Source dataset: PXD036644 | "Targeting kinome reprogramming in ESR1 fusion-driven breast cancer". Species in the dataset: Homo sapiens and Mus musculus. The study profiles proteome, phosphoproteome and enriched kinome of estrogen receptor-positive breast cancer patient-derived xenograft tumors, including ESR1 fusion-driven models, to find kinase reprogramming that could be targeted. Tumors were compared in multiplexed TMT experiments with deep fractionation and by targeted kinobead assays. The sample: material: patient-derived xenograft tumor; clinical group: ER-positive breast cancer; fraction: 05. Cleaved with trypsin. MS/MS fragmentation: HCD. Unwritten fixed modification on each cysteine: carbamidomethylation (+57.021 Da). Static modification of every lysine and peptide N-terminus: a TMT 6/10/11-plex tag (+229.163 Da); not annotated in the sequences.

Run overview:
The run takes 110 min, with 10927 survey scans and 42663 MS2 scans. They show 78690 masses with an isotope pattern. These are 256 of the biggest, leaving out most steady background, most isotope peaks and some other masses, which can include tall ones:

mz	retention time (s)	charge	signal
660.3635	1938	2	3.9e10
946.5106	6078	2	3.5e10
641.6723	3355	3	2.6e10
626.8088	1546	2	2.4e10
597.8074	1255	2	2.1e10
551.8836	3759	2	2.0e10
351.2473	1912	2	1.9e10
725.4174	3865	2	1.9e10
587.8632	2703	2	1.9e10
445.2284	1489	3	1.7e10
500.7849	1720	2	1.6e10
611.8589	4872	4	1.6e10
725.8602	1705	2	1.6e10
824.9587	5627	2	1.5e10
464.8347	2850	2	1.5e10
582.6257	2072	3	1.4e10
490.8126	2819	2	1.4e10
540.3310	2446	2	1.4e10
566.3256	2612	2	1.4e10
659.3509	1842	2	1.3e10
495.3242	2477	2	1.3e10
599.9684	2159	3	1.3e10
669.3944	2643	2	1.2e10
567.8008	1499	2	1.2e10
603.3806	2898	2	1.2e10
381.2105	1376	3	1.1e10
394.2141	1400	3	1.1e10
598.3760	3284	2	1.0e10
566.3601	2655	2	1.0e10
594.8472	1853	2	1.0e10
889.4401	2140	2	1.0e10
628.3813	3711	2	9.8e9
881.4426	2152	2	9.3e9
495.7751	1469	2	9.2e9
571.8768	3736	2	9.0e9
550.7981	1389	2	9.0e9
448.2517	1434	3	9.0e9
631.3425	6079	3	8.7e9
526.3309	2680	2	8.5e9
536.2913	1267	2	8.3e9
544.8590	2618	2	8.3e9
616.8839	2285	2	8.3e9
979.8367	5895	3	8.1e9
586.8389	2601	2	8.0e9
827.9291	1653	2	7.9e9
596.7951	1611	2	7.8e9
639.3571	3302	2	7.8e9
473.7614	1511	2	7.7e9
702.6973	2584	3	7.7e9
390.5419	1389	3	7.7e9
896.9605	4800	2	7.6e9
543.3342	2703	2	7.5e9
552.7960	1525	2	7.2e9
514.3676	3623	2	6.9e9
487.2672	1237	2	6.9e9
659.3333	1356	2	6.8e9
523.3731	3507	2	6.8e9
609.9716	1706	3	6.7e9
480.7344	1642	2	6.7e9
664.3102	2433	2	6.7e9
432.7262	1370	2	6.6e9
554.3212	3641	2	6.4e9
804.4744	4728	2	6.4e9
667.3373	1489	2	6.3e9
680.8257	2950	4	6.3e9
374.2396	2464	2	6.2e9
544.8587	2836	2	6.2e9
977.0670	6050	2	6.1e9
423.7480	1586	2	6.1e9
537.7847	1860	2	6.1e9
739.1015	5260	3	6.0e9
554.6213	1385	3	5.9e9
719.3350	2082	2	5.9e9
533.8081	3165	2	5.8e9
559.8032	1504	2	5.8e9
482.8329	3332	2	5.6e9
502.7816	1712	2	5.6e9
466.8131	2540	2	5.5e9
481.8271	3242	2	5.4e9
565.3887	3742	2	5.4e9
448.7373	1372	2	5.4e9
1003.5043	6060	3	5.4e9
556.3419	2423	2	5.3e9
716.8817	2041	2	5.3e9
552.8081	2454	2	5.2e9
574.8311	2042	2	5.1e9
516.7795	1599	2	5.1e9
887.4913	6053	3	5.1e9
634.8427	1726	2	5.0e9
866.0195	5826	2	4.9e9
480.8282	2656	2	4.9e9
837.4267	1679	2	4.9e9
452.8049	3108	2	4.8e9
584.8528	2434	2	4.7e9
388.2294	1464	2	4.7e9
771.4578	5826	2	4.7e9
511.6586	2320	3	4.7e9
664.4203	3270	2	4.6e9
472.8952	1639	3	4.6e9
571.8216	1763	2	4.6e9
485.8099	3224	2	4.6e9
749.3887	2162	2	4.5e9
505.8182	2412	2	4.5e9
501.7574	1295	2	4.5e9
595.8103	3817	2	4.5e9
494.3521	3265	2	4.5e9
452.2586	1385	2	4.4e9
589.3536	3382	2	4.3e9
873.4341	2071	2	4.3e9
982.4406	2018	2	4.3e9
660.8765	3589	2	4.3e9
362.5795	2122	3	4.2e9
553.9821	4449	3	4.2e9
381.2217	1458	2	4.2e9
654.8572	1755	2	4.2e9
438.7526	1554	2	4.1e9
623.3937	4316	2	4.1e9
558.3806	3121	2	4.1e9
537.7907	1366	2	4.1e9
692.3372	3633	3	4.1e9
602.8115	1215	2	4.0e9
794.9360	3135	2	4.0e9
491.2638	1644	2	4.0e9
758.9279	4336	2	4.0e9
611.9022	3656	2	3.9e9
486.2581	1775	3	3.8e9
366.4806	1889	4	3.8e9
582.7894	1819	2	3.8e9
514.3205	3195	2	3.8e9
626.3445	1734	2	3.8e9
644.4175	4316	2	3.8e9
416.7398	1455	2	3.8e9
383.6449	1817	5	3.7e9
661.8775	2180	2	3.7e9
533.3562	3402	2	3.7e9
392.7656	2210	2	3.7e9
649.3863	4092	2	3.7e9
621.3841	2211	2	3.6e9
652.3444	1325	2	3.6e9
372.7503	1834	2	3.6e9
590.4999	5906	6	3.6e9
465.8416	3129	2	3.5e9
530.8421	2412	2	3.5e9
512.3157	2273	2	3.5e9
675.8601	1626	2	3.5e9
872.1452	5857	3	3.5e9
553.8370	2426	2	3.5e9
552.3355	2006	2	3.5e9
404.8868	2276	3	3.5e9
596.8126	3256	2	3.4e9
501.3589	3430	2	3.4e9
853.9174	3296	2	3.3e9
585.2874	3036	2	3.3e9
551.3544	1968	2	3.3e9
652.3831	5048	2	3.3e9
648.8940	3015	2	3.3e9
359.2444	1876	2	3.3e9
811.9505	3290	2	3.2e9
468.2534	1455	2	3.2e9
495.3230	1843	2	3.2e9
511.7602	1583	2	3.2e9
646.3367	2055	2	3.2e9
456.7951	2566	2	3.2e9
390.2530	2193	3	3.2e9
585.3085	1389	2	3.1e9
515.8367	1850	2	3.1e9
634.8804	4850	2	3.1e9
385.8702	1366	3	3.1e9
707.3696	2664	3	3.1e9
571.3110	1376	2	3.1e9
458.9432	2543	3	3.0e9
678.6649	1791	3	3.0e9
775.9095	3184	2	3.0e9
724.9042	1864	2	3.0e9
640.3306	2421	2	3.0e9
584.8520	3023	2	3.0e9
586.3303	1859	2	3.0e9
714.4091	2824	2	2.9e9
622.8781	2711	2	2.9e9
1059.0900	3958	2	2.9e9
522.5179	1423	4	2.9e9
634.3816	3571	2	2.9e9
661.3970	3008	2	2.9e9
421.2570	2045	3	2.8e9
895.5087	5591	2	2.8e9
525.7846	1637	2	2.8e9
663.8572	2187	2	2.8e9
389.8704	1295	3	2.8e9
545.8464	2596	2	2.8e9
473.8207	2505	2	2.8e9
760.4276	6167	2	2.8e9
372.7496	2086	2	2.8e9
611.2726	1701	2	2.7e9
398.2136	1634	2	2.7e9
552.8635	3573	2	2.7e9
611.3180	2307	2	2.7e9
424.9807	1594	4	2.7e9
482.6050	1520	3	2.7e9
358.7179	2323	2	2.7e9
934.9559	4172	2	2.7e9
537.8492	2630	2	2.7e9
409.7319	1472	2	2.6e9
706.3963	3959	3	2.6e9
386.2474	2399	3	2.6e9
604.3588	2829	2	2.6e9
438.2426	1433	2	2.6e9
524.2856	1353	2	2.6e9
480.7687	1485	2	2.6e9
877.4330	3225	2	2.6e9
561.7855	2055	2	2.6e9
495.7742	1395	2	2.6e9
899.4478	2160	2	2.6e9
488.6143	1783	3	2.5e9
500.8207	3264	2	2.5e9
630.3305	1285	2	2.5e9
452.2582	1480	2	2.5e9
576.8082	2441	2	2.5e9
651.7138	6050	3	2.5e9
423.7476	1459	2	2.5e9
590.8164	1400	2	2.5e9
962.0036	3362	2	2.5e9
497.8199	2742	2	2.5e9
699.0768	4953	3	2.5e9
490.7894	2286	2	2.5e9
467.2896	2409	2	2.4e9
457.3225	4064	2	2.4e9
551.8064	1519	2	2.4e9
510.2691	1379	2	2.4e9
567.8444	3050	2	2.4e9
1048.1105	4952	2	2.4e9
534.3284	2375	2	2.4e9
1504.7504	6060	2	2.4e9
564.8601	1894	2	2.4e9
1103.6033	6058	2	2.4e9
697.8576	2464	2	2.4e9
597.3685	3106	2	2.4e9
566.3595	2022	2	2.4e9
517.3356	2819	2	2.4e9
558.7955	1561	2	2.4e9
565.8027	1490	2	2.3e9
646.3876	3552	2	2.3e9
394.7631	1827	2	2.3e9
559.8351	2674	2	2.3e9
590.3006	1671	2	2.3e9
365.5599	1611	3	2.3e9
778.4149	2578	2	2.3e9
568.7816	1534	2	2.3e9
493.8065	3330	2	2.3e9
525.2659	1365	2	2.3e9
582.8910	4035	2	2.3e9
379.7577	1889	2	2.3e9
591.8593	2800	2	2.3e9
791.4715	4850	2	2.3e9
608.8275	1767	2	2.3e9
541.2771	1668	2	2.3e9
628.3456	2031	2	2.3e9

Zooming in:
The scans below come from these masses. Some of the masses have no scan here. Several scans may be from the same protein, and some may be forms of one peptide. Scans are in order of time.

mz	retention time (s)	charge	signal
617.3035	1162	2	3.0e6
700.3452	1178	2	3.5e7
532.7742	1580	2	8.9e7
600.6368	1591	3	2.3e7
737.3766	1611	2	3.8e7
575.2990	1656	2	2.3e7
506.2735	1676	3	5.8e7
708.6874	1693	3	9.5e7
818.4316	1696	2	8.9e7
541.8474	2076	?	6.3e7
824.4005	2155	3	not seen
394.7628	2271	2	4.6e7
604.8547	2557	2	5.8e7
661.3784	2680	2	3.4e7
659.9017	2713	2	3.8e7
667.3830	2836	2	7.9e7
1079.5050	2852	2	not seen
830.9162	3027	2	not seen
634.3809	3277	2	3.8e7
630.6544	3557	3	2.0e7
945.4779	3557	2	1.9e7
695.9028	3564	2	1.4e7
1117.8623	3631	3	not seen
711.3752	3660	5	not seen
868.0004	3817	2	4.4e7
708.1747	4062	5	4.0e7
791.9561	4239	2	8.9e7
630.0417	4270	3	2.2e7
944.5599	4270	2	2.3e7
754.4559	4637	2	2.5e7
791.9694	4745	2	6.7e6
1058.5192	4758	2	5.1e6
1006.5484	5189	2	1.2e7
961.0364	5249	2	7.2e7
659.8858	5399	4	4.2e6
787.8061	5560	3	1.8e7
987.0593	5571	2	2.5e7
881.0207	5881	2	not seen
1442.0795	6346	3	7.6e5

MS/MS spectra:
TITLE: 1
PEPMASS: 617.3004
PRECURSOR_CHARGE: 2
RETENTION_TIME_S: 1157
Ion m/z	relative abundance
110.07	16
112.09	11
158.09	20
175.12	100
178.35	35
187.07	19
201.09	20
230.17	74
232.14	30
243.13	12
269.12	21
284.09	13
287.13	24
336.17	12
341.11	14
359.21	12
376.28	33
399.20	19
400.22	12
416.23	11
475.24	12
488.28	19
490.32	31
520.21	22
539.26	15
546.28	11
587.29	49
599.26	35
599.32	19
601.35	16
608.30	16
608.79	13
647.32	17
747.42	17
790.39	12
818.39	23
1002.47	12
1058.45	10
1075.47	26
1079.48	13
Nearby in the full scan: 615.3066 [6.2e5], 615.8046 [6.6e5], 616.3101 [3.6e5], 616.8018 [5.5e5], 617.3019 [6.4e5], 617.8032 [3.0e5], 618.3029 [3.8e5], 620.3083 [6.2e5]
Annotation: immonium R-NH3 112.09; y1-NH3+ 158.09; y1+ 175.12; whole tag 230.17; internal GNP 269.12; y4-NH3+ 399.20; y4+ 416.23; y6+ 587.29; p-H2O++ 608.30; p-NH3++ 608.79; b4+ 647.32; a6+ 790.39; b6+ 818.39
Assignment: TNSDGNPGSR (low, 45%)
Source protein: Mitogen-activated protein kinase kinase kinase 20 (MAP3K20, Q9NYL2), if the peptide is right

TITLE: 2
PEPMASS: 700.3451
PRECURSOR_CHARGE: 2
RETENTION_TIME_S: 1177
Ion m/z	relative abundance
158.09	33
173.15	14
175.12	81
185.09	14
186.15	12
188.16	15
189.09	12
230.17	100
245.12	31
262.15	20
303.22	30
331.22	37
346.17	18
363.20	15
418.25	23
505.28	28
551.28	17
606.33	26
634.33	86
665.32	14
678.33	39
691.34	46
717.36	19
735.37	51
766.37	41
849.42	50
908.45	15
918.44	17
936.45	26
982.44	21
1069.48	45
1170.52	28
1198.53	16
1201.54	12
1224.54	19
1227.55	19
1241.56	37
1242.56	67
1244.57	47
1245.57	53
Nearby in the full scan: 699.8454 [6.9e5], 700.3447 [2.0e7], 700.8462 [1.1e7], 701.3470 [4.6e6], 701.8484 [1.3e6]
Annotation: y1-NH3+ 158.09; y1+ 175.12; internal ST 189.09; whole tag 230.17; y2-NH3+ 245.12; y2+ 262.15; a1+ 303.22; b1+ 331.22; y3-NH3+ 346.17; y3+ 363.20; b2+ 418.25; b3+ 505.28; y5+ 551.28; a4+ 606.33; b4+ 634.33; y6+ 665.32; p-H2O++ 691.34; b5-H2O+ 717.36; b5+ 735.37; y7+ 766.37; b6+ 849.42; a7+ 908.45; b7-H2O+ 918.44; b7+ 936.45; y9+ 982.44; y10+ 1069.48
Assignment: TSSETNSTTSR (very high, 99%)
Source protein: Biorientation of chromosomes in cell division protein 1-like 1 (BOD1L1, Q8NFC6)

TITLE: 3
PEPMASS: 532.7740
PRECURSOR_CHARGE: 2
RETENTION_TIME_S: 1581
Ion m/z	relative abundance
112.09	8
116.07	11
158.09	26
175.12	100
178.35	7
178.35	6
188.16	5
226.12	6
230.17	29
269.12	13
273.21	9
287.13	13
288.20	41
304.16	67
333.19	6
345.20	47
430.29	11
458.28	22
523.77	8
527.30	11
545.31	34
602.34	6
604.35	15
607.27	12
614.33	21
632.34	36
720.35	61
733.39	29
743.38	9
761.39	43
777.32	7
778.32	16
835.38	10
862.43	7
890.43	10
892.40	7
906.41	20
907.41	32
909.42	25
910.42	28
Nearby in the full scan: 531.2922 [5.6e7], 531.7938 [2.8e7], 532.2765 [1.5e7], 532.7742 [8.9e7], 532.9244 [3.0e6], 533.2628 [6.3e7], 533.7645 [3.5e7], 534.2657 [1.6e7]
Annotation: immonium R-NH3 112.09; y1-NH3+ 158.09; y1+ 175.12; whole tag 230.17; y2-NH3+ 287.13; y2+ 304.16; b1+ 345.20; a2+ 430.29; b2+ 458.28; p-H2O++ 523.77; b3-H2O+ 527.30; b3+ 545.31; a4+ 604.35; y5+ 607.27; b4-H2O+ 614.33; b4+ 632.34; y6+ 720.35; a5+ 733.39; b5-H2O+ 743.38; b5+ 761.39; a6+ 862.43; b6+ 890.43
Assignment: DLSSEER (very high, 99%)
Source protein: Inositol hexakisphosphate and diphosphoinositol-pentakisphosphate kinase 2 (PPIP5K2, O43314)

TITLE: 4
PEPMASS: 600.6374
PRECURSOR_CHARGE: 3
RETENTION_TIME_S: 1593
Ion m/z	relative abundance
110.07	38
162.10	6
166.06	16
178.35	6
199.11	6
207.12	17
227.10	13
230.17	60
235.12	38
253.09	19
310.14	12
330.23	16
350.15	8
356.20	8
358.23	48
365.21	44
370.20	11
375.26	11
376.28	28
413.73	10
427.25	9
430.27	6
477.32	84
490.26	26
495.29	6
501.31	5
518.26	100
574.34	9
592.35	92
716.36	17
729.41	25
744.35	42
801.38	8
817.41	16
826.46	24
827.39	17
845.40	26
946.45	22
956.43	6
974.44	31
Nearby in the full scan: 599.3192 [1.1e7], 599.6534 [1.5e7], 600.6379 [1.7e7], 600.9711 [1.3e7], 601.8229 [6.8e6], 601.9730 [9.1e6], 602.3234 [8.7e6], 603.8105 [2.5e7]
Annotation: immonium H 110.07; internal PE-CO 199.11; internal PH-CO 207.12; internal PE 227.10; whole tag 230.17; internal PH 235.12; internal HD 253.09; a1+ 330.23; internal PHD 350.15; y4-H2O++ 356.20; b1+ 358.23; y4++ 365.21; y1+ 376.28; y5++ 413.73; y2+ 477.32; a2+ 490.26; b2+ 518.26; y3-H2O+ 574.34; y3+ 592.35; a4+ 716.36; y4+ 729.41; b4+ 744.35; a5+ 817.41; y5+ 826.46; b5-H2O+ 827.39; b5+ 845.40; a6+ 946.45; b6-H2O+ 956.43; b6+ 974.44
Assignment: QCPETEPHDTK (very high, 99%)
Source protein: Biorientation of chromosomes in cell division protein 1-like 1 (BOD1L1, Q8NFC6)

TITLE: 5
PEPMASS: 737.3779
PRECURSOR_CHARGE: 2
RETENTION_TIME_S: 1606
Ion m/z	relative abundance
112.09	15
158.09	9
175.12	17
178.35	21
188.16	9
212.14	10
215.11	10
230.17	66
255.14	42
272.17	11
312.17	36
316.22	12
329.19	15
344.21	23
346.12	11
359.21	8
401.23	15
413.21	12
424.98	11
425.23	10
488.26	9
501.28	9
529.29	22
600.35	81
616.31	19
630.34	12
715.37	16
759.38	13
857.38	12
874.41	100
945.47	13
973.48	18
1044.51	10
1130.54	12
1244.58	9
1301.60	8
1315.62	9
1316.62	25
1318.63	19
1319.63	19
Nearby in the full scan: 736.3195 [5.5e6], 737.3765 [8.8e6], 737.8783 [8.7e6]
Annotation: immonium R-NH3 112.09; y1-NH3+ 158.09; y1+ 175.12; whole tag 230.17; y2-NH3+ 255.14; y2+ 272.17; y3-NH3+ 312.17; a1+ 316.22; y3+ 329.19; b1+ 344.21; internal TED 346.12; b2+ 401.23; y4-NH3+ 413.21; y5+ 501.28; b3+ 529.29; y6+ 600.35; b4+ 630.34; y7+ 715.37; b5+ 759.38; b6-NH3+ 857.38; b6+ 874.41; y9+ 945.47; b7+ 973.48; b8+ 1044.51; y11+ 1130.54
Assignment: NGQTEDVATGPR (very high, 99%)
Source protein: Biorientation of chromosomes in cell division protein 1-like 1 (BOD1L1, Q8NFC6)

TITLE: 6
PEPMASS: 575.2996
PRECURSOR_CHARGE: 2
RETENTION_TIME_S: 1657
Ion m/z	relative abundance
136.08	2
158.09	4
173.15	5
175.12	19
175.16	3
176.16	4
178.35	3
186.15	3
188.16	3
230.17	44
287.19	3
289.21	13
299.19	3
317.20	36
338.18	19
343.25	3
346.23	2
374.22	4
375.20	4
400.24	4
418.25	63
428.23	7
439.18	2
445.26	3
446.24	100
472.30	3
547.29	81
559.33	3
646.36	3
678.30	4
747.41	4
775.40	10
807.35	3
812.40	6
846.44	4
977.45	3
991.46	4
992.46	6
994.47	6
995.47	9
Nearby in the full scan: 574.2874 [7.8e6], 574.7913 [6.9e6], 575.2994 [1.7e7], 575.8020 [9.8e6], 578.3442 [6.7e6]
Annotation: y1-NH3+ 158.09; y1+ 175.12; whole tag 230.17; b1+ 343.25; y3+ 375.20; b2+ 472.30; b3+ 559.33; b4+ 646.36; y6+ 678.30; a5+ 747.41; b5+ 775.40; y7+ 807.35; b6+ 846.44
Assignment: LESSEAER (high, 90%)
Source protein: Ankycorbin (RAI14, Q9P0K7)

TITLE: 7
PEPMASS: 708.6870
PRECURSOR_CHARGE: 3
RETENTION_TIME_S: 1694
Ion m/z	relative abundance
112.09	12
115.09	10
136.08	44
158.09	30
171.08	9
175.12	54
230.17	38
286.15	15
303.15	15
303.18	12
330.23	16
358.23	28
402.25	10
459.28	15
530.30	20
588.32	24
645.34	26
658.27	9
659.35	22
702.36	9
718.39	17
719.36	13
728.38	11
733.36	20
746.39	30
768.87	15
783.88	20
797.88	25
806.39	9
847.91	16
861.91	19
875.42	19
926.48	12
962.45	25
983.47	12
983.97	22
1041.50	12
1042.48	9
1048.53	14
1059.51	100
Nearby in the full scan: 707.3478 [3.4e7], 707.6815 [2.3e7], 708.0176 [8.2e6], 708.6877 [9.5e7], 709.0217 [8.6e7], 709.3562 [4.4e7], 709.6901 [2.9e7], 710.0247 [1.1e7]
Annotation: immonium R-NH3 112.09; immonium Y 136.08; y1-NH3+ 158.09; y1+ 175.12; whole tag 230.17; y3-NH3+ 286.15; y3+ 303.18; a1+ 330.23; b1+ 358.23; y4+ 402.25; b2+ 459.28; y5+ 530.30; b3+ 588.32; b4+ 645.34; internal PSSEEQ 658.27; y6+ 659.35; a5+ 718.39; b5-H2O+ 728.38; b11++ 733.36; b5+ 746.39; y14++ 768.87; b12++ 797.88; b13++ 861.91; y8+ 875.42; y9+ 962.45; y10-H2O+ 1041.50; y10-NH3+ 1042.48; b7-NH3+ 1048.53; y10+ 1059.51
Assignment: QTEGTYRPSSEEQVGAR (very high, 99%)
Source protein: Protein crumbs homolog 3 (CRB3, Q9BUF7)

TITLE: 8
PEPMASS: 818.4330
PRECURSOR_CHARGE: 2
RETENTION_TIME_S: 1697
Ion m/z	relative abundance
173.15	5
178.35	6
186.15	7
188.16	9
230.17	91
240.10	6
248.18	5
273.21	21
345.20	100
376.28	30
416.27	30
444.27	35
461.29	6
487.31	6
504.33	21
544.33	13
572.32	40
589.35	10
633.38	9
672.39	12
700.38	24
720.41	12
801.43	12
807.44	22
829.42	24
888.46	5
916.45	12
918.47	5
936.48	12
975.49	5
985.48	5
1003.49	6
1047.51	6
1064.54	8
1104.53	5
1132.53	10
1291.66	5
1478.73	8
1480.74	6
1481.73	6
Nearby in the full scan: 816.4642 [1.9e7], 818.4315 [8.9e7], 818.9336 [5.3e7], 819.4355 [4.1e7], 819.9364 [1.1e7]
Annotation: whole tag 230.17; b1+ 345.20; y1+ 376.28; a2+ 416.27; b2+ 444.27; y2-NH3+ 487.31; y2+ 504.33; a3+ 544.33; b3+ 572.32; y3+ 633.38; a4+ 672.39; b4+ 700.38; y4+ 720.41; a5+ 801.43; y5+ 807.44; b5+ 829.42; a6+ 888.46; b6+ 916.45; y6-H2O+ 918.47; y6+ 936.48; a7+ 975.49; b7-H2O+ 985.48; b7+ 1003.49; y7-NH3+ 1047.51; y7+ 1064.54; a8+ 1104.53; b8+ 1132.53; y9+ 1291.66
Assignment: DVQQESSEQK (very high, 99%)
Source protein: Biorientation of chromosomes in cell division protein 1-like 1 (BOD1L1, Q8NFC6)

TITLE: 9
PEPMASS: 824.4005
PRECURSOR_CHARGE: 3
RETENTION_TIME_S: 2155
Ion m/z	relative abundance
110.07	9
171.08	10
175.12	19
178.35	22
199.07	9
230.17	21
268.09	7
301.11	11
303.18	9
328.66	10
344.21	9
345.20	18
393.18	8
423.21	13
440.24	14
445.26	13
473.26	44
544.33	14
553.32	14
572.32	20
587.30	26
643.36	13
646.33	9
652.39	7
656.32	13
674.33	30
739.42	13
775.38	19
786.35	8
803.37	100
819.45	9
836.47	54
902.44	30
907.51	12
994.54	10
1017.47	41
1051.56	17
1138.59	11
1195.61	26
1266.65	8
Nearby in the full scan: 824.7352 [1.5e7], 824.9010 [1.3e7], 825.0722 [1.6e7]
Annotation: immonium H 110.07; y1+ 175.12; whole tag 230.17; y2+ 303.18; b1+ 344.21; y3-NH3+ 423.21; y3+ 440.24; a2+ 445.26; b2+ 473.26; y4+ 553.32; b3+ 587.30; a4+ 646.33; y5+ 652.39; b4-H2O+ 656.32; b4+ 674.33; y6+ 739.42; a5+ 775.38; b5-NH3+ 786.35; b5+ 803.37; y7-NH3+ 819.45; y7+ 836.47; b6+ 902.44; y8+ 907.51; y9+ 994.54; b7+ 1017.47; y10+ 1051.56; y11+ 1138.59; y12+ 1195.61; y13+ 1266.65
Assignment: NENSEVDTSAGSGSAPSVLHQR (very high, 99%)
Source protein: Biorientation of chromosomes in cell division protein 1-like 1 (BOD1L1, Q8NFC6)

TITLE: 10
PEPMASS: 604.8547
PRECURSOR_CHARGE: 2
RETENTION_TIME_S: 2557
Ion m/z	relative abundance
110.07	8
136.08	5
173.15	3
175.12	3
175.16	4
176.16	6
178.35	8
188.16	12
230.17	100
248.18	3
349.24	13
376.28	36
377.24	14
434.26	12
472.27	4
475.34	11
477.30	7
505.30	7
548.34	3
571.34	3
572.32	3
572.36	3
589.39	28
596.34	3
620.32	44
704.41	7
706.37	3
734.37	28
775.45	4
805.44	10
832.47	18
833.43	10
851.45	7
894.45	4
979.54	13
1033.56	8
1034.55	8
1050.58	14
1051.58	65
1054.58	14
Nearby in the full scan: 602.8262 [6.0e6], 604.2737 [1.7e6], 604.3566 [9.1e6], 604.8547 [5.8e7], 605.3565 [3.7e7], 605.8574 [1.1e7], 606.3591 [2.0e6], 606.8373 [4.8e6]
Annotation: whole tag 230.17; a1+ 349.24; y1+ 376.28; b1+ 377.24; b2+ 434.26; y2+ 475.34; a3+ 477.30; b3+ 505.30; y3-NH3+ 572.36; y3+ 589.39; p-NH3++ 596.34; b4+ 620.32; y4+ 704.41; a5+ 706.37; b5+ 734.37; y5+ 775.45; a6+ 805.44; y6+ 832.47; b6+ 833.43
Assignment: FGADNVK (very high, 99%)
Source protein: Dedicator of cytokinesis protein 10 (DOCK10, Q96BY6)

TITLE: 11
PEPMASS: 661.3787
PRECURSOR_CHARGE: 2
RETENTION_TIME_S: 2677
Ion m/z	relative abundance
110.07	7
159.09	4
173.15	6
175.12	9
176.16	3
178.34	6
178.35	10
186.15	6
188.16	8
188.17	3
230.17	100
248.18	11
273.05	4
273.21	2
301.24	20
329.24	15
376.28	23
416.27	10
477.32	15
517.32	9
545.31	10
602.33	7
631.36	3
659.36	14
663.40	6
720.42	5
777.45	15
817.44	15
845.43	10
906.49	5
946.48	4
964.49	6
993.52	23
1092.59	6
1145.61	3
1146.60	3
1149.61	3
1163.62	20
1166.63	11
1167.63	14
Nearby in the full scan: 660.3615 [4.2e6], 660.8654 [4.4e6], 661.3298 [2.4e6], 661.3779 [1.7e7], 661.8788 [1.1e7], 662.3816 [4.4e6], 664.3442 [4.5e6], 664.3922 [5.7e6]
Annotation: immonium W 159.09; whole tag 230.17; a1+ 301.24; b1+ 329.24; y1+ 376.28; b2+ 416.27; y2+ 477.32; a3+ 517.32; b3+ 545.31; b4+ 602.33; a5+ 631.36; b5+ 659.36; y3+ 663.40; y4+ 720.42; y5+ 777.45; a6+ 817.44; b6+ 845.43; y6+ 906.49; b7+ 946.48; y7+ 993.52
Assignment: VSEGGWTK (very high, 99%)
Source protein: Mitogen-activated protein kinase kinase kinase 20 (MAP3K20, Q9NYL2)

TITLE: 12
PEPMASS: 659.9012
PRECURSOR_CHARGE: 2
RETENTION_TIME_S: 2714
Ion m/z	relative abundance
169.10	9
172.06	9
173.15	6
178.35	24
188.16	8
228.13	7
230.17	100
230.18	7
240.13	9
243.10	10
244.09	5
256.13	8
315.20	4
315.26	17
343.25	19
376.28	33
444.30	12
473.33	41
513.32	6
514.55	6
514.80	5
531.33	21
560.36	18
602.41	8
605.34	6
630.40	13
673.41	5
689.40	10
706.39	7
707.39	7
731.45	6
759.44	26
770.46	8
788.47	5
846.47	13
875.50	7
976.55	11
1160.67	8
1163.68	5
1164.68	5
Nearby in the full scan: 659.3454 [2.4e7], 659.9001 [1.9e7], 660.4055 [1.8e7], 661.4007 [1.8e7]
Annotation: whole tag 230.17; a1+ 315.26; b1+ 343.25; y1+ 376.28; b2+ 444.30; y2+ 473.33; b3-H2O+ 513.32; b3+ 531.33; y3+ 560.36; a4+ 602.41; b4+ 630.40; y4+ 689.40; a5+ 731.45; b5+ 759.44; y5-H2O+ 770.46; y5+ 788.47; b6+ 846.47; y6+ 875.50; y7+ 976.55
Assignment: LTSVESPK (very high, 99%)
Source protein: N-myc-interactor (Nmi, O35309, Mus musculus)

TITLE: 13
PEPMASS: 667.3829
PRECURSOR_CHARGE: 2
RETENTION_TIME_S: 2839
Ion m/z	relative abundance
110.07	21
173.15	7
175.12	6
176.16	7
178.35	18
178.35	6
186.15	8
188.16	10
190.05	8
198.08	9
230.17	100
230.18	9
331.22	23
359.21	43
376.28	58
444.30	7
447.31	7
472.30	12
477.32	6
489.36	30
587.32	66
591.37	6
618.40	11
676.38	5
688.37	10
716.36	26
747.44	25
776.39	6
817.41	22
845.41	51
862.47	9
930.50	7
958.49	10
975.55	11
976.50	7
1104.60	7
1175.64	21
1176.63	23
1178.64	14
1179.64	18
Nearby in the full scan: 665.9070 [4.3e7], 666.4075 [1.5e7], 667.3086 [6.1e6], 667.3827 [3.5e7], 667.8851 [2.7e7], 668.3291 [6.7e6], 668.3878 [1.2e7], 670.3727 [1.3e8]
Annotation: whole tag 230.17; a1+ 331.22; b1+ 359.21; y1+ 376.28; a2+ 444.30; b2+ 472.30; y2+ 489.36; b3+ 587.32; y3+ 618.40; a4+ 688.37; b4+ 716.36; y4+ 747.44; a5+ 817.41; b5+ 845.41; y5+ 862.47; a6+ 930.50; b6+ 958.49; y6+ 975.55
Assignment: ELDEEIK (high, 90%) or EIDEELK (very low, 10%)
Mass alone cannot separate the I and L versions.
Source protein: N-myc-interactor (Nmi, O35309, Mus musculus) (or a close relative)

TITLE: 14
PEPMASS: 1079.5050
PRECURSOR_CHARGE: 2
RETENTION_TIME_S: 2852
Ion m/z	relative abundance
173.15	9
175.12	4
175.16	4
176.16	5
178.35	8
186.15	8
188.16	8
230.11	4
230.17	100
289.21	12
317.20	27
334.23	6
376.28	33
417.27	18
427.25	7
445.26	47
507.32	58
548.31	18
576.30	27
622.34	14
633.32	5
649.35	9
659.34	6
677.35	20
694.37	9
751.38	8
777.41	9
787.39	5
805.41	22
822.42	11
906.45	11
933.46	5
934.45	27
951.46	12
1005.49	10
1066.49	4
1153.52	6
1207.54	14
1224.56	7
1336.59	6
Annotation: internal TQ 230.11; whole tag 230.17; a1+ 289.21; b1+ 317.20; y1+ 376.28; a2+ 417.27; b2-H2O+ 427.25; b2+ 445.26; y2+ 507.32; a3+ 548.31; b3+ 576.30; y3+ 622.34; a4+ 649.35; b4-H2O+ 659.34; b4+ 677.35; y4+ 751.38; a5+ 777.41; b5-H2O+ 787.39; b5+ 805.41; y5+ 822.42; a6+ 906.45; y6-H2O+ 933.46; b6+ 934.45; y6+ 951.46; b7+ 1005.49; y7+ 1066.49; y8+ 1153.52; b9+ 1207.54; y9+ 1224.56; b10+ 1336.59
Assignment: SQMTQEASDEAEDMK (very high, 99%)
Source protein: Ankycorbin (RAI14, Q9P0K7)

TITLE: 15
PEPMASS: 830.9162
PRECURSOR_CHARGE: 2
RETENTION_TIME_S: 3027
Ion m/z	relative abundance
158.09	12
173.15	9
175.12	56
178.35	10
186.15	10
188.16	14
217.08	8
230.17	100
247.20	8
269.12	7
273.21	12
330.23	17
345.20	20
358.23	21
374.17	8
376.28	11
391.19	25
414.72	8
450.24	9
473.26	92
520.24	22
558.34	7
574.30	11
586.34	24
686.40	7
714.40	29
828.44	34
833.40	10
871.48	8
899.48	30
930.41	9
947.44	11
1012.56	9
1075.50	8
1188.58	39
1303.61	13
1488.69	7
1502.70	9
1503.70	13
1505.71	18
Annotation: y1-NH3+ 158.09; y1+ 175.12; internal ES 217.08; whole tag 230.17; a1+ 330.23; b1+ 358.23; y3-NH3+ 374.17; y3+ 391.19; b2+ 473.26; y4+ 520.24; a3+ 558.34; b3+ 586.34; a4+ 686.40; b4+ 714.40; b5+ 828.44; y7+ 833.40; a6+ 871.48; b6+ 899.48; y8-NH3+ 930.41; y8+ 947.44; b7+ 1012.56; y9+ 1075.50; y10+ 1188.58; y11+ 1303.61
Assignment: QDLQNALEESER (very high, 99%)
Source protein: Ankycorbin (RAI14, Q9P0K7)

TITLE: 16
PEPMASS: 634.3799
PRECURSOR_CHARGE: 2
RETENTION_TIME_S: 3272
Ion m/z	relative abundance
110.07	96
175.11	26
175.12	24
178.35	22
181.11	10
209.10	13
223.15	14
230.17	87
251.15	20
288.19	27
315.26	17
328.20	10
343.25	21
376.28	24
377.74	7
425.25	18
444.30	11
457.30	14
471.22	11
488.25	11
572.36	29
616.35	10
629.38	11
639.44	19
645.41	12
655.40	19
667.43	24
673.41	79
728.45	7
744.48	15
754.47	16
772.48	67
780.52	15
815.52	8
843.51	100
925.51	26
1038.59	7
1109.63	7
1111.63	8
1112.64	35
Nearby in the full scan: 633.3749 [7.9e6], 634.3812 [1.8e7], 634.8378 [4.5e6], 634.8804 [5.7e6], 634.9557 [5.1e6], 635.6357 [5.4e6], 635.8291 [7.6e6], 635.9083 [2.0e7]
Annotation: y1+ 175.12; whole tag 230.17; a1+ 315.26; b1+ 343.25; b3+ 457.30; y4-NH3+ 471.22; y4+ 488.25; a5+ 639.44; b5+ 667.43; b6+ 780.52; y9+ 925.51
Assignment: IGGPILPSER (very high, 99%)
Source protein: Alpha-aminoadipic semialdehyde dehydrogenase (ALDH7A1, P49419)

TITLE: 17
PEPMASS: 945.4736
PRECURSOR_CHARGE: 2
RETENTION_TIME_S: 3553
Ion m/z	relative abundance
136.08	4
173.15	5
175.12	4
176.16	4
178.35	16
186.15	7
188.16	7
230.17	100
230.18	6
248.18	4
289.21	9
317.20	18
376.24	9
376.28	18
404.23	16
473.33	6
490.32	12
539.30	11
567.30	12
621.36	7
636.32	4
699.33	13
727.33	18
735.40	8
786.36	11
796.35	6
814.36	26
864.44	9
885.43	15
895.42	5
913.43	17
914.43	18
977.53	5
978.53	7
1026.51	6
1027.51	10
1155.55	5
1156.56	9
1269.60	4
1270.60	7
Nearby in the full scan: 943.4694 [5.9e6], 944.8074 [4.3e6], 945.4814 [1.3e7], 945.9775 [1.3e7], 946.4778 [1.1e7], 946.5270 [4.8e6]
Annotation: immonium Y 136.08; whole tag 230.17; a1+ 289.21; b1+ 317.20; a2+ 376.24; y1+ 376.28; b2+ 404.23; y2+ 490.32; a3+ 539.30; b3+ 567.30; y3+ 621.36; a4+ 699.33; b4+ 727.33; y4+ 735.40; a5+ 786.36; b5-H2O+ 796.35; b5+ 814.36; y5+ 864.44; a6+ 885.43; b6-H2O+ 895.42; b6+ 913.43; b6+ isotope 914.43; y6+ 977.53; b7+ 1026.51; b8+ 1155.55; b9+ 1269.60
Assignment: SSYCSVIENMNK (very high, 99%)
Source protein: Ankycorbin (RAI14, Q9P0K7)

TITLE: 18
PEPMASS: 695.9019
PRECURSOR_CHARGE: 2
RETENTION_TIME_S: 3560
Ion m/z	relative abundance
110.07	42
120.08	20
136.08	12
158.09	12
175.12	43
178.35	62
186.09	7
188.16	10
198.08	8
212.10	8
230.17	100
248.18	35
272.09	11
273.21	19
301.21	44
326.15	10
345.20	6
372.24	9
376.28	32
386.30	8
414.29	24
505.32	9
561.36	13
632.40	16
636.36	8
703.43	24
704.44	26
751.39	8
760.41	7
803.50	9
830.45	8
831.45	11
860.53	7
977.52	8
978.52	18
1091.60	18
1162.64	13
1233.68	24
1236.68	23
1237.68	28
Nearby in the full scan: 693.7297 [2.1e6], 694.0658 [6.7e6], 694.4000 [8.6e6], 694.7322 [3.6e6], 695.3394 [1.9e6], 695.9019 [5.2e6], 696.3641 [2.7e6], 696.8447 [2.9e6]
Annotation: immonium F 120.08; y1-NH3+ 158.09; y1+ 175.12; whole tag 230.17; a1+ 273.21; b1+ 301.21; a2+ 386.30; b2+ 414.29; b3+ 561.36; b4+ 632.40; b5+ 703.43; y9+ 830.45; y10+ 977.52
Assignment: ALFAAVGTAGQR (very high, 99%)
Source protein: Alpha-aminoadipic semialdehyde dehydrogenase (ALDH7A1, P49419)

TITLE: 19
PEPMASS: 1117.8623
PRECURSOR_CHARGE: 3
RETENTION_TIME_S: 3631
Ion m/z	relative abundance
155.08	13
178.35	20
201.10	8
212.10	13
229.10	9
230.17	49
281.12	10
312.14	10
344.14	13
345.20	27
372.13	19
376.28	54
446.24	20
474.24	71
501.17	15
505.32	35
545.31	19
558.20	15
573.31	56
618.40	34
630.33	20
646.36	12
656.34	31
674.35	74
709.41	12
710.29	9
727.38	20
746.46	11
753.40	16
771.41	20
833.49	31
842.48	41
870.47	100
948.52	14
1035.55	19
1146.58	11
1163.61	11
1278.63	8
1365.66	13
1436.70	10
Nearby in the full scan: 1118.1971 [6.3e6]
Annotation: internal PG 155.08; internal PM-CO 201.10; internal PGG 212.10; internal PM 229.10; whole tag 230.17; b1+ 345.20; internal PGGC 372.13; y1+ 376.28; a2+ 446.24; b2+ 474.24; internal PGGCE 501.17; y2+ 505.32; a3+ 545.31; internal PGGCEG 558.20; b3+ 573.31; y3+ 618.40; a4+ 646.36; b4-H2O+ 656.34; b4+ 674.35; y4+ 746.46; b5-H2O+ 753.40; b5+ 771.41; y5+ 833.49; a6+ 842.48; b6+ 870.47; y6+ 948.52; y7+ 1035.55; y8-NH3+ 1146.58; y8+ 1163.61; y9+ 1278.63; y10+ 1365.66; y11+ 1436.70
Assignment: DEVTPVPGGCEGPMTSAASDQSDSQLEK at M+1 (very high, 99%)
Source protein: Biorientation of chromosomes in cell division protein 1-like 1 (BOD1L1, Q8NFC6)

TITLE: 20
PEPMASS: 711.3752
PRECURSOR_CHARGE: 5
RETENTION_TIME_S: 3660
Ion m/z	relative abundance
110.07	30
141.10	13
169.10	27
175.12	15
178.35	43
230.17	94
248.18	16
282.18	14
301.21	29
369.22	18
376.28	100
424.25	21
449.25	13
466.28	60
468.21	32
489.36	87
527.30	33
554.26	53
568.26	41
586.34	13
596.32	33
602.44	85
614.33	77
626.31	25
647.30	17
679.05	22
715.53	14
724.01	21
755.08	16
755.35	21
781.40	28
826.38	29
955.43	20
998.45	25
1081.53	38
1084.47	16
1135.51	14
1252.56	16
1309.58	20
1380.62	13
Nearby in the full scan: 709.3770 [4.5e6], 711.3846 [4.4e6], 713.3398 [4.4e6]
Annotation: immonium H 110.07; whole tag 230.17; y1+ 376.28; b2+ 424.25; y2+ 489.36; b8++ 568.26; y3+ 602.44; y4+ 715.53; b14+++ 724.01; b5+ 781.40; b7+ 998.45; b8+ 1135.51
Assignment: GHIEDCGHWTQM[Oxidation]DKPTEVNQILIK (high, 90%)
Source protein: Bifunctional epoxide hydrolase 2 (EPHX2, P34913)

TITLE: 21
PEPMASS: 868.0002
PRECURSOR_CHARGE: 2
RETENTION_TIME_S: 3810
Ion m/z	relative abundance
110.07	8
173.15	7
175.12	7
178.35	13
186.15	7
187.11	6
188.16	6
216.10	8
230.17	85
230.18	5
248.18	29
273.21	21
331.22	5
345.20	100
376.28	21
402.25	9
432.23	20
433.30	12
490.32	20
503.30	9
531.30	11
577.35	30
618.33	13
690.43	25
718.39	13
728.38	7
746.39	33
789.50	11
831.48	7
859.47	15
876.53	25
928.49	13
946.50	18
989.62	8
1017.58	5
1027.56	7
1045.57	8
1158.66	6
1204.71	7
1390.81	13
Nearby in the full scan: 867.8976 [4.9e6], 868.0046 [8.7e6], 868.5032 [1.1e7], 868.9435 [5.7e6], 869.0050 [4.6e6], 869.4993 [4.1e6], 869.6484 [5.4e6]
Annotation: internal SV 187.11; internal SQ 216.10; whole tag 230.17; b1+ 345.20; y1+ 376.28; b2+ 432.23; y2+ 433.30; y3+ 490.32; a3+ 503.30; b3+ 531.30; y4+ 577.35; b4+ 618.33; y5+ 690.43; a5+ 718.39; b5-H2O+ 728.38; b5+ 746.39; y6+ 789.50; a6+ 831.48; b6+ 859.47; y7+ 876.53; b7-H2O+ 928.49; b7+ 946.50; y8+ 989.62; a8+ 1017.58; b8-H2O+ 1027.56; b8+ 1045.57; b9+ 1158.66; y10+ 1204.71; y12+ 1390.81
Assignment: N[Deamidated]SVSQISVLSGGK (very high, 99%)
Source protein: Actin-related protein 2/3 complex subunit 1B (Arpc1b, Q9WV32, Mus musculus)

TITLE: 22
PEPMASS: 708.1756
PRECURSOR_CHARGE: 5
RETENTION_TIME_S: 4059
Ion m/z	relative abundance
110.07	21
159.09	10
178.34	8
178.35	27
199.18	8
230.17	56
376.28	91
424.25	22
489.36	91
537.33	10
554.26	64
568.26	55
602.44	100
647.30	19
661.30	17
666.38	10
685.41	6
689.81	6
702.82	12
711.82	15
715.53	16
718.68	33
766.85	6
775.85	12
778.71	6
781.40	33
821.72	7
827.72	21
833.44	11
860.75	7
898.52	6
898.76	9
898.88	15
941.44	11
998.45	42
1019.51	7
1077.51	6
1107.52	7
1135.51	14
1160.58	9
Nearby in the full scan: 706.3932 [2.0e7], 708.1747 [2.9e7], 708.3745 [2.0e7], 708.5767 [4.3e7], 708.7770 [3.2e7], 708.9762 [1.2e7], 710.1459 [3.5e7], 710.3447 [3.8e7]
Against scan 20, this peptide measures about 16.00 Da lighter. The peaks in common include scan 20's b5+, b7+, b8+, b8++, y1+, y2+, y3+ and y4+. Shifted by that mass, divided by the ion's charge: scan 20's b14+++ to 718.68.
Annotation: immonium H 110.07; immonium W 159.09; whole tag 230.17; y1+ 376.28; b2+ 424.25; y2+ 489.36; b3+ 537.33; b8++ 568.26; y3+ 602.44; b9++ 661.30; b4+ 666.38; internal KPTE 685.41; b10-H2O++ 702.82; b10++ 711.82; y4+ 715.53; b14+++ 718.68; b11-H2O++ 766.85; b11++ 775.85; b5+ 781.40; b17+++ 827.72; b18+++ 860.75; b19+++ 898.76; b13++ 898.88; b6+ 941.44; b7+ 998.45; b14++ 1077.51; a8+ 1107.52; b8+ 1135.51
Assignment: GHIEDCGHWTQMDKPTEVNQILIK (very high, 99%)
Source protein: Bifunctional epoxide hydrolase 2 (EPHX2, P34913)

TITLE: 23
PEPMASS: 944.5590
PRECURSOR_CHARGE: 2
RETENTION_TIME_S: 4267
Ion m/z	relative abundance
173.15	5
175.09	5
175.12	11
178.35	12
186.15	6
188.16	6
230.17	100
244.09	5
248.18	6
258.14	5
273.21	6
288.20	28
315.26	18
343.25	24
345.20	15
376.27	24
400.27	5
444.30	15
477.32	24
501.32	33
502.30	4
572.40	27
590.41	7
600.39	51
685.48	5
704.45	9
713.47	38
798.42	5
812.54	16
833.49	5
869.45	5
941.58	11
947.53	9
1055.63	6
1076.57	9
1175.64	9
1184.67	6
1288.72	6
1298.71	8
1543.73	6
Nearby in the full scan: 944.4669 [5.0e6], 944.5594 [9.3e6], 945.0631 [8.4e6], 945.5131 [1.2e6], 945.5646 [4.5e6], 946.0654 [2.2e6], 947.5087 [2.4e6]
Annotation: whole tag 230.17; internal EN 244.09; internal TGV 258.14; a1+ 315.26; b1+ 343.25; y1+ 376.27; b2+ 444.30; y2+ 477.32; b3+ 501.32; y3-H2O+ 572.40; y3+ 590.41; b4+ 600.39; a5+ 685.48; y4+ 704.45; b5+ 713.47; b6+ 812.54; y5+ 833.49; b7+ 941.58; y6+ 947.53; b8+ 1055.63; y7+ 1076.57; y8+ 1175.64; b9+ 1184.67; y9+ 1288.72; b10+ 1298.71
Assignment: LTGVIVENENITK (very high, 99%)
Source protein: Biorientation of chromosomes in cell division protein 1-like 1 (BOD1L1, Q8NFC6)

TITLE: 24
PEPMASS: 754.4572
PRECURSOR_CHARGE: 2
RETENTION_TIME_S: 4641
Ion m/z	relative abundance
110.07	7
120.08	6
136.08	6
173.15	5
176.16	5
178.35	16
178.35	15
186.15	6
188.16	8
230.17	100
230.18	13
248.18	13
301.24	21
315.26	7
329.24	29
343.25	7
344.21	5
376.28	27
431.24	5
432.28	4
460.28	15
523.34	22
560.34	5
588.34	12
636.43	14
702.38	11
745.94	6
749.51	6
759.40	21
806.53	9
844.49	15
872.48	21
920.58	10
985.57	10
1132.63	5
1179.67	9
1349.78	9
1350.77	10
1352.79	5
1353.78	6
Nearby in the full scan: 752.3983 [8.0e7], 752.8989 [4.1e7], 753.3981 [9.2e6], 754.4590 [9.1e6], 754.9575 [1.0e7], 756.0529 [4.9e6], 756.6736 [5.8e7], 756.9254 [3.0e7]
Annotation: immonium F 120.08; whole tag 230.17; a1+ 301.24; b1+ 329.24; y1+ 376.28; a2+ 432.28; b2+ 460.28; y2+ 523.34; a3+ 560.34; b3+ 588.34; y3+ 636.43; b4+ 702.38; p-NH3++ 745.94; y4+ 749.51; b5+ 759.40; y5+ 806.53; a6+ 844.49; b6+ 872.48; y6+ 920.58; b7+ 985.57; b8+ 1132.63; y8+ 1179.67
Assignment: VMQNGLLFK (very high, 99%)
Source protein: Glycerol-3-phosphate dehydrogenase 1-like protein (Gpd1l, Q3ULJ0, Mus musculus)

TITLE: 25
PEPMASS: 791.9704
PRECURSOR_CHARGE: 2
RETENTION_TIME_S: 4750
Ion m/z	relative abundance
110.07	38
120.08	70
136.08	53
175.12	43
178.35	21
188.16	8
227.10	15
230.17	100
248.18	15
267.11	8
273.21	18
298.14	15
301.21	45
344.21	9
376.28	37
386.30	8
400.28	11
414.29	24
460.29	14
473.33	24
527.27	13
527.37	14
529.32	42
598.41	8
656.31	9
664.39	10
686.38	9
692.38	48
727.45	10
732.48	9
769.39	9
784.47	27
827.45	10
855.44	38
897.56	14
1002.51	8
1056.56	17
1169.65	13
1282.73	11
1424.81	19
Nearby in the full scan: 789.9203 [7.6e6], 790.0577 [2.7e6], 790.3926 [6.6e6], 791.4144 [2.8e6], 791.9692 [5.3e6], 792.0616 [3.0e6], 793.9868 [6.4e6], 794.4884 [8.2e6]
Annotation: y1+ 175.12; whole tag 230.17; a1+ 273.21; internal PEA 298.14; b1+ 301.21; a2+ 386.30; b2+ 414.29; y4+ 460.29; b3+ 527.37; b4+ 598.41; y6+ 686.38; b5+ 727.45; b6+ 784.47; b7+ 897.56; y10+ 1056.56; y11+ 1169.65; y12+ 1282.73
Assignment: AIIAEGIPEALTR (very high, 99%)
Source protein: ATP-citrate synthase (ACLY, P53396)

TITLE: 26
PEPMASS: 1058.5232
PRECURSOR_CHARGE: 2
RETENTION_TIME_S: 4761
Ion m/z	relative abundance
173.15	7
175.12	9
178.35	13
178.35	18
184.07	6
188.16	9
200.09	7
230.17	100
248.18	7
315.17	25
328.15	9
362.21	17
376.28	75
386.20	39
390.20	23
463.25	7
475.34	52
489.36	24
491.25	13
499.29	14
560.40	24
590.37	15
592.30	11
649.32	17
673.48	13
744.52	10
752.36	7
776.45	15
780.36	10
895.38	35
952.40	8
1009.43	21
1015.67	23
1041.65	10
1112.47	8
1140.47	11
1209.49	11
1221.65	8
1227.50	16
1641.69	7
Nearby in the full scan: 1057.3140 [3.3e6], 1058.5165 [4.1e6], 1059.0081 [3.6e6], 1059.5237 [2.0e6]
Annotation: whole tag 230.17; a1+ 362.21; y1+ 376.28; b1+ 390.20; a2+ 463.25; y2+ 475.34; b2+ 491.25; y3+ 590.37; b3+ 592.30; b4+ 649.32; a5+ 752.36; y4+ 776.45; b5+ 780.36; b6+ 895.38; b7+ 952.40; b8+ 1009.43; a9+ 1112.47; b9+ 1140.47; b10-H2O+ 1209.49; y9+ 1221.65; b10+ 1227.50; b13+ 1641.69
Assignment: CTTGMDGGMSIWDVK (high, 90%)
Source protein: Actin-related protein 2/3 complex subunit 1B (Arpc1b, Q9WV32, Mus musculus)

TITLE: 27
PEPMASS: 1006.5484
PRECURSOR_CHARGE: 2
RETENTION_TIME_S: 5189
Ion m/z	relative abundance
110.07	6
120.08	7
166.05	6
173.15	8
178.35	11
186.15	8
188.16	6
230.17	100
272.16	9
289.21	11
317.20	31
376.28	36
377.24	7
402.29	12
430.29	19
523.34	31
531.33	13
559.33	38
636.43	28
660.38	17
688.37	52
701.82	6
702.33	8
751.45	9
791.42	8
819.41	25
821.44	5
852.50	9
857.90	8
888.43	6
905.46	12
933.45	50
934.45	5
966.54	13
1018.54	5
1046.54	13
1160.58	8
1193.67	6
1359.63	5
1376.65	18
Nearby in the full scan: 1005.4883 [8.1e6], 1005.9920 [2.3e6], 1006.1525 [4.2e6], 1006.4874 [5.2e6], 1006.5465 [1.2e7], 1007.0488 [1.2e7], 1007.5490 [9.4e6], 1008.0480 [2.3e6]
Annotation: immonium F 120.08; whole tag 230.17; a1+ 289.21; b1+ 317.20; y1+ 376.28; a2+ 402.29; b2+ 430.29; y2+ 523.34; a3+ 531.33; b3+ 559.33; y3+ 636.43; a4+ 660.38; b4+ 688.37; y4+ 751.45; a5+ 791.42; b5+ 819.41; y5+ 852.50; a6+ 905.46; b6+ 933.45; y6+ 966.54; a7+ 1018.54; b7+ 1046.54; b8+ 1160.58; y8+ 1193.67; b10-NH3+ 1359.63; b10+ 1376.65
Assignment: SLEEMNINTDIFK (high, 90%)
Source protein: Isoform 4 of Inhibitor of nuclear factor kappa-B kinase-interacting protein (IKBIP, Q70UQ0-4)

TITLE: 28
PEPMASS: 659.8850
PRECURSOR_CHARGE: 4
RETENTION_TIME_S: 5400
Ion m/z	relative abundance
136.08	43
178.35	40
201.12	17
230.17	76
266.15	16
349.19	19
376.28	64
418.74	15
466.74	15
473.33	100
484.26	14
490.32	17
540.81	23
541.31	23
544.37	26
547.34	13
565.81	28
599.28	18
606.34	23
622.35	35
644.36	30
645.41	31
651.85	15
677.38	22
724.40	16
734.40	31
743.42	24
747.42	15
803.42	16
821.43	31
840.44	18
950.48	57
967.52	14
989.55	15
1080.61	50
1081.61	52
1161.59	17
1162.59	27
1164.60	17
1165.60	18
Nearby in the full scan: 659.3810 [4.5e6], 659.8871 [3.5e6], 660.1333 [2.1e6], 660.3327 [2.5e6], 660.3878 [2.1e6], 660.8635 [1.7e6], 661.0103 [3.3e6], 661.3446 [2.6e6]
Annotation: immonium Y 136.08; whole tag 230.17; internal PPA 266.15; y1+ 376.28; b6++ 418.74; y2+ 473.33; b7++ 484.26; b8++ 540.81; b8++ isotope 541.31; y3+ 544.37; b7+ 967.52; b8+ 1080.61; b8+ isotope 1081.61
Assignment: IAPSHTMIPPATYSVALLAPK (high, 90%)
Source protein: Biorientation of chromosomes in cell division protein 1-like 1 (BOD1L1, Q8NFC6)

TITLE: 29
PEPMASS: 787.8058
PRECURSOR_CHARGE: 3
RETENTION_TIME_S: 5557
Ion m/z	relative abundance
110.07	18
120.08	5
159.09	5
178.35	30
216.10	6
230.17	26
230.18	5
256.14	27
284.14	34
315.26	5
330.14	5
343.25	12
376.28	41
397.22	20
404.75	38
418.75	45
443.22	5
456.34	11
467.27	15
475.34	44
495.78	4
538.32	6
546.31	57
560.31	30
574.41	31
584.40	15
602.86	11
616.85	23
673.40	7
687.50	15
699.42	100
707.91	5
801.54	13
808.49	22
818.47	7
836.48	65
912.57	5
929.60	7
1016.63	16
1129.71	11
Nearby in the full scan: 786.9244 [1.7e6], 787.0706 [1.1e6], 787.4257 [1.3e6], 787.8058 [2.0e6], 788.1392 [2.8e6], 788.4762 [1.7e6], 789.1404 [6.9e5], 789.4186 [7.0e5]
Annotation: immonium H 110.07; immonium W 159.09; internal SQ 216.10; whole tag 230.17; internal PW-CO 256.14; internal PW 284.14; a1+ 315.26; internal SQN 330.14; b1+ 343.25; y1+ 376.28; internal PWL 397.22; b5++ 418.75; internal LSQN 443.22; b2+ 456.34; b6++ 467.27; y2+ 475.34; b7++ 560.31; y3+ 574.41; b3+ 584.40; b8++ 616.85; b9++ 673.40; y4+ 687.50; b4+ 699.42; b10-H2O++ 707.91; y5+ 801.54; a5+ 808.49; b5-H2O+ 818.47; b5+ 836.48; y6-NH3+ 912.57; y6+ 929.60; y7+ 1016.63; y8+ 1129.71
Assignment: LLQDHPWLLSQNLVVK (very high, 99%)
Source protein: ATP-citrate synthase (ACLY, P53396)

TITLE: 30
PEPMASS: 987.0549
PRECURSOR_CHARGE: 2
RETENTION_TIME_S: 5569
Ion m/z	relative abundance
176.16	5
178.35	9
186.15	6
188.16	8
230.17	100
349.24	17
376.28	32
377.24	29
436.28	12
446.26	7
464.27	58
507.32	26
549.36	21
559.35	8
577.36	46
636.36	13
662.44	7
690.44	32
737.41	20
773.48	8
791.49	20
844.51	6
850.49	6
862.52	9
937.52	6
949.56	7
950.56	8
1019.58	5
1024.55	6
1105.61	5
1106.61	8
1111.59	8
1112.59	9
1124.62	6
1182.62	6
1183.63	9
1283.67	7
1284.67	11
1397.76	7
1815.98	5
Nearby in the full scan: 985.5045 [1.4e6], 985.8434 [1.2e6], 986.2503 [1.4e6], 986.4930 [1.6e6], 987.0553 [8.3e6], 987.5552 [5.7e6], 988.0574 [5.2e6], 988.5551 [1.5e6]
Annotation: whole tag 230.17; a1+ 349.24; y1+ 376.28; b1+ 377.24; a2+ 436.28; b2-H2O+ 446.26; b2+ 464.27; y2+ 507.32; a3+ 549.36; b3-H2O+ 559.35; b3+ 577.36; y3+ 636.36; a4+ 662.44; b4+ 690.44; y4+ 737.41; b5-H2O+ 773.48; b5+ 791.49; b6-H2O+ 844.51; y5+ 850.49; b6+ 862.52; y6+ 937.52; b7+ 949.56; b7+ isotope 950.56; y7+ 1024.55; b9-H2O+ 1105.61; y8+ 1111.59; y8+ isotope 1112.59; y9+ 1182.62; y10+ 1283.67; y10+ isotope 1284.67
Assignment: FSLLTASSSITEMK (very high, 99%)
Source protein: Brefeldin A-inhibited guanine nucleotide-exchange protein 2 (ARFGEF2, Q9Y6D5)

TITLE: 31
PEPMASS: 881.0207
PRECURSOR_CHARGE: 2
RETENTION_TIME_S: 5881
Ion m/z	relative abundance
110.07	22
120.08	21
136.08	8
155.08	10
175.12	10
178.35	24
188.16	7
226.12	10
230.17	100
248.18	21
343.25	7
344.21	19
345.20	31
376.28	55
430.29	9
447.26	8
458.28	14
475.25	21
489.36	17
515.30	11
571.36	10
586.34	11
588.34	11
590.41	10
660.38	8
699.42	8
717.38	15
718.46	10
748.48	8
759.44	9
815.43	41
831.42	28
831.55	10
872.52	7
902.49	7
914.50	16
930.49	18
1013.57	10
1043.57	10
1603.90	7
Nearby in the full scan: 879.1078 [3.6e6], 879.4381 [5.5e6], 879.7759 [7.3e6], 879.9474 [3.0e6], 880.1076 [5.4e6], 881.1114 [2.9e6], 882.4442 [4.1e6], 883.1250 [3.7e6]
Annotation: whole tag 230.17; b1+ 345.20; y1+ 376.28; a2+ 430.29; b2+ 458.28; y2+ 489.36; b3+ 571.36; y5+ 748.48; b5+ 815.43; p-NH3++ 872.52; b6+ 914.50; b7+ 1013.57
Assignment: DILEDVVTSAIK (very high, 99%)
Source protein: Brefeldin A-inhibited guanine nucleotide-exchange protein 2 (ARFGEF2, Q9Y6D5)
Another precursor seems to contribute: NMIENVIQTLK, charge 2, m/z 881.02; its peaks: b2+ 475.25; b3+ 588.34; y3+ 590.41; b4+ 717.38; y4+ 718.46; b5+ 831.42; y5+ 831.55; b6+ 930.49; b7+ 1043.57

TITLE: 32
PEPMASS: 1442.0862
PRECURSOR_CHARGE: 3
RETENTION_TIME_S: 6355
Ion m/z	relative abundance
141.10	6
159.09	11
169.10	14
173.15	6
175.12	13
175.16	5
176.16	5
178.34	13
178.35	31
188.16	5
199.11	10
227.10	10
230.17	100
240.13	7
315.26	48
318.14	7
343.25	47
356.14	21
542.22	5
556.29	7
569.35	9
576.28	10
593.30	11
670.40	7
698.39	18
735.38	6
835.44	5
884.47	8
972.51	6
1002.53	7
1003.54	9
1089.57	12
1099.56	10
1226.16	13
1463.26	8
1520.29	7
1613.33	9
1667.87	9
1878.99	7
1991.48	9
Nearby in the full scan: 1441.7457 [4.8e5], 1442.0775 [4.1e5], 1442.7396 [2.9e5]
Annotation: none
Assignment: no peptide assigned

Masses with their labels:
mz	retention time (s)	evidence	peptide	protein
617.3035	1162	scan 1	TNSDGNPGSR (only a guess)	MAP3K20, if the peptide is right
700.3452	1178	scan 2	TSSETNSTTSR	BOD1L1
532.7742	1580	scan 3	DLSSEER	PPIP5K2
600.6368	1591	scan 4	QCPETEPHDTK	BOD1L1
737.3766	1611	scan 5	NGQTEDVATGPR	BOD1L1
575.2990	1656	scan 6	LESSEAER	RAI14
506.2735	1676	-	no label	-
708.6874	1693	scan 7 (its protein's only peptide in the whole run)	QTEGTYRPSSEEQVGAR	CRB3 (rests on one peptide)
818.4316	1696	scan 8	DVQQESSEQK	BOD1L1
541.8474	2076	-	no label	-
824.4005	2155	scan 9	NENSEVDTSAGSGSAPSVLHQR	BOD1L1
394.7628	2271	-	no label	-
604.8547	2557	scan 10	FGADNVK	DOCK10
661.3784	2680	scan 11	VSEGGWTK	MAP3K20
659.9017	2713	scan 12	LTSVESPK	Nmi
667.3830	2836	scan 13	ELDEEIK	Nmi (or a close relative)
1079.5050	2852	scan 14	SQMTQEASDEAEDMK	RAI14
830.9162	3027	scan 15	QDLQNALEESER	RAI14
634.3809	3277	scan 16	IGGPILPSER	ALDH7A1
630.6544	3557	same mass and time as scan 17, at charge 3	SSYCSVIENMNK	RAI14
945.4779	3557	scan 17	SSYCSVIENMNK	RAI14
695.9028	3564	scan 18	ALFAAVGTAGQR	ALDH7A1
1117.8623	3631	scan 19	DEVTPVPGGCEGPMTSAASDQSDSQLEK at M+1	BOD1L1
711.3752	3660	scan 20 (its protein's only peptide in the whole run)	GHIEDCGHWTQM[Oxidation]DKPTEVNQILIK	EPHX2 (rests on one peptide)
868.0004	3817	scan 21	N[Deamidated]SVSQISVLSGGK	Arpc1b
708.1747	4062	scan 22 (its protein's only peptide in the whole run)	GHIEDCGHWTQMDKPTEVNQILIK	EPHX2 (rests on one peptide)
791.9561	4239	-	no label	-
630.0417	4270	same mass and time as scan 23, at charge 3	LTGVIVENENITK	BOD1L1
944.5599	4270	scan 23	LTGVIVENENITK	BOD1L1
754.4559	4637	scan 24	VMQNGLLFK	Gpd1l
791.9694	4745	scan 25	AIIAEGIPEALTR	ACLY
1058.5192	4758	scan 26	CTTGMDGGMSIWDVK	Arpc1b
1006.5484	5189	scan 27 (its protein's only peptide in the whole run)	SLEEMNINTDIFK	IKBIP (rests on one peptide)
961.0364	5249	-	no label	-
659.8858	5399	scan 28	IAPSHTMIPPATYSVALLAPK	BOD1L1
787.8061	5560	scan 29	LLQDHPWLLSQNLVVK	ACLY
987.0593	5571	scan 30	FSLLTASSSITEMK	ARFGEF2
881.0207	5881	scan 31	DILEDVVTSAIK	ARFGEF2
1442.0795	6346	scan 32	no label	-

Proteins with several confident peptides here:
- Scans 2, 4, 5, 8, 9, 19, 23 and 28: 8 peptides of Biorientation of chromosomes in cell division protein 1-like 1 (BOD1L1, Q8NFC6). These scans cover residues 306-315, 1390-1402, 1477-1510, 1966-1993, 2578-2598, 2801-2811 and 2824-2834 of its 3051 residues.
- Scans 6, 14, 15 and 17: 4 peptides of Ankycorbin (RAI14, Q9P0K7). These scans cover residues 445-452, 537-548, 581-592 and 617-631 of its 980 residues.
- Scans 12 and 13: 2 peptides of N-myc-interactor (Nmi, O35309, Mus musculus). These scans cover residues 40-46 and 72-79 of its 314 residues. 1 of the peptides could also come from a close relative.
- Scans 16 and 18: 2 peptides of Alpha-aminoadipic semialdehyde dehydrogenase (ALDH7A1, P49419). These scans cover residues 164-173 and 318-329 of its 539 residues.
- Scans 21 and 26: 2 peptides of Actin-related protein 2/3 complex subunit 1B (Arpc1b, Q9WV32, Mus musculus). These scans cover residues 327-339 and 346-360 of its 372 residues.
- Scans 25 and 29: 2 peptides of ATP-citrate synthase (ACLY, P53396). These scans cover residues 43-58 and 595-607 of its 1101 residues.
- Scans 30 and 31: 2 peptides of Brefeldin A-inhibited guanine nucleotide-exchange protein 2 (ARFGEF2, Q9Y6D5). These scans cover residues 291-302 and 951-964 of its 1785 residues.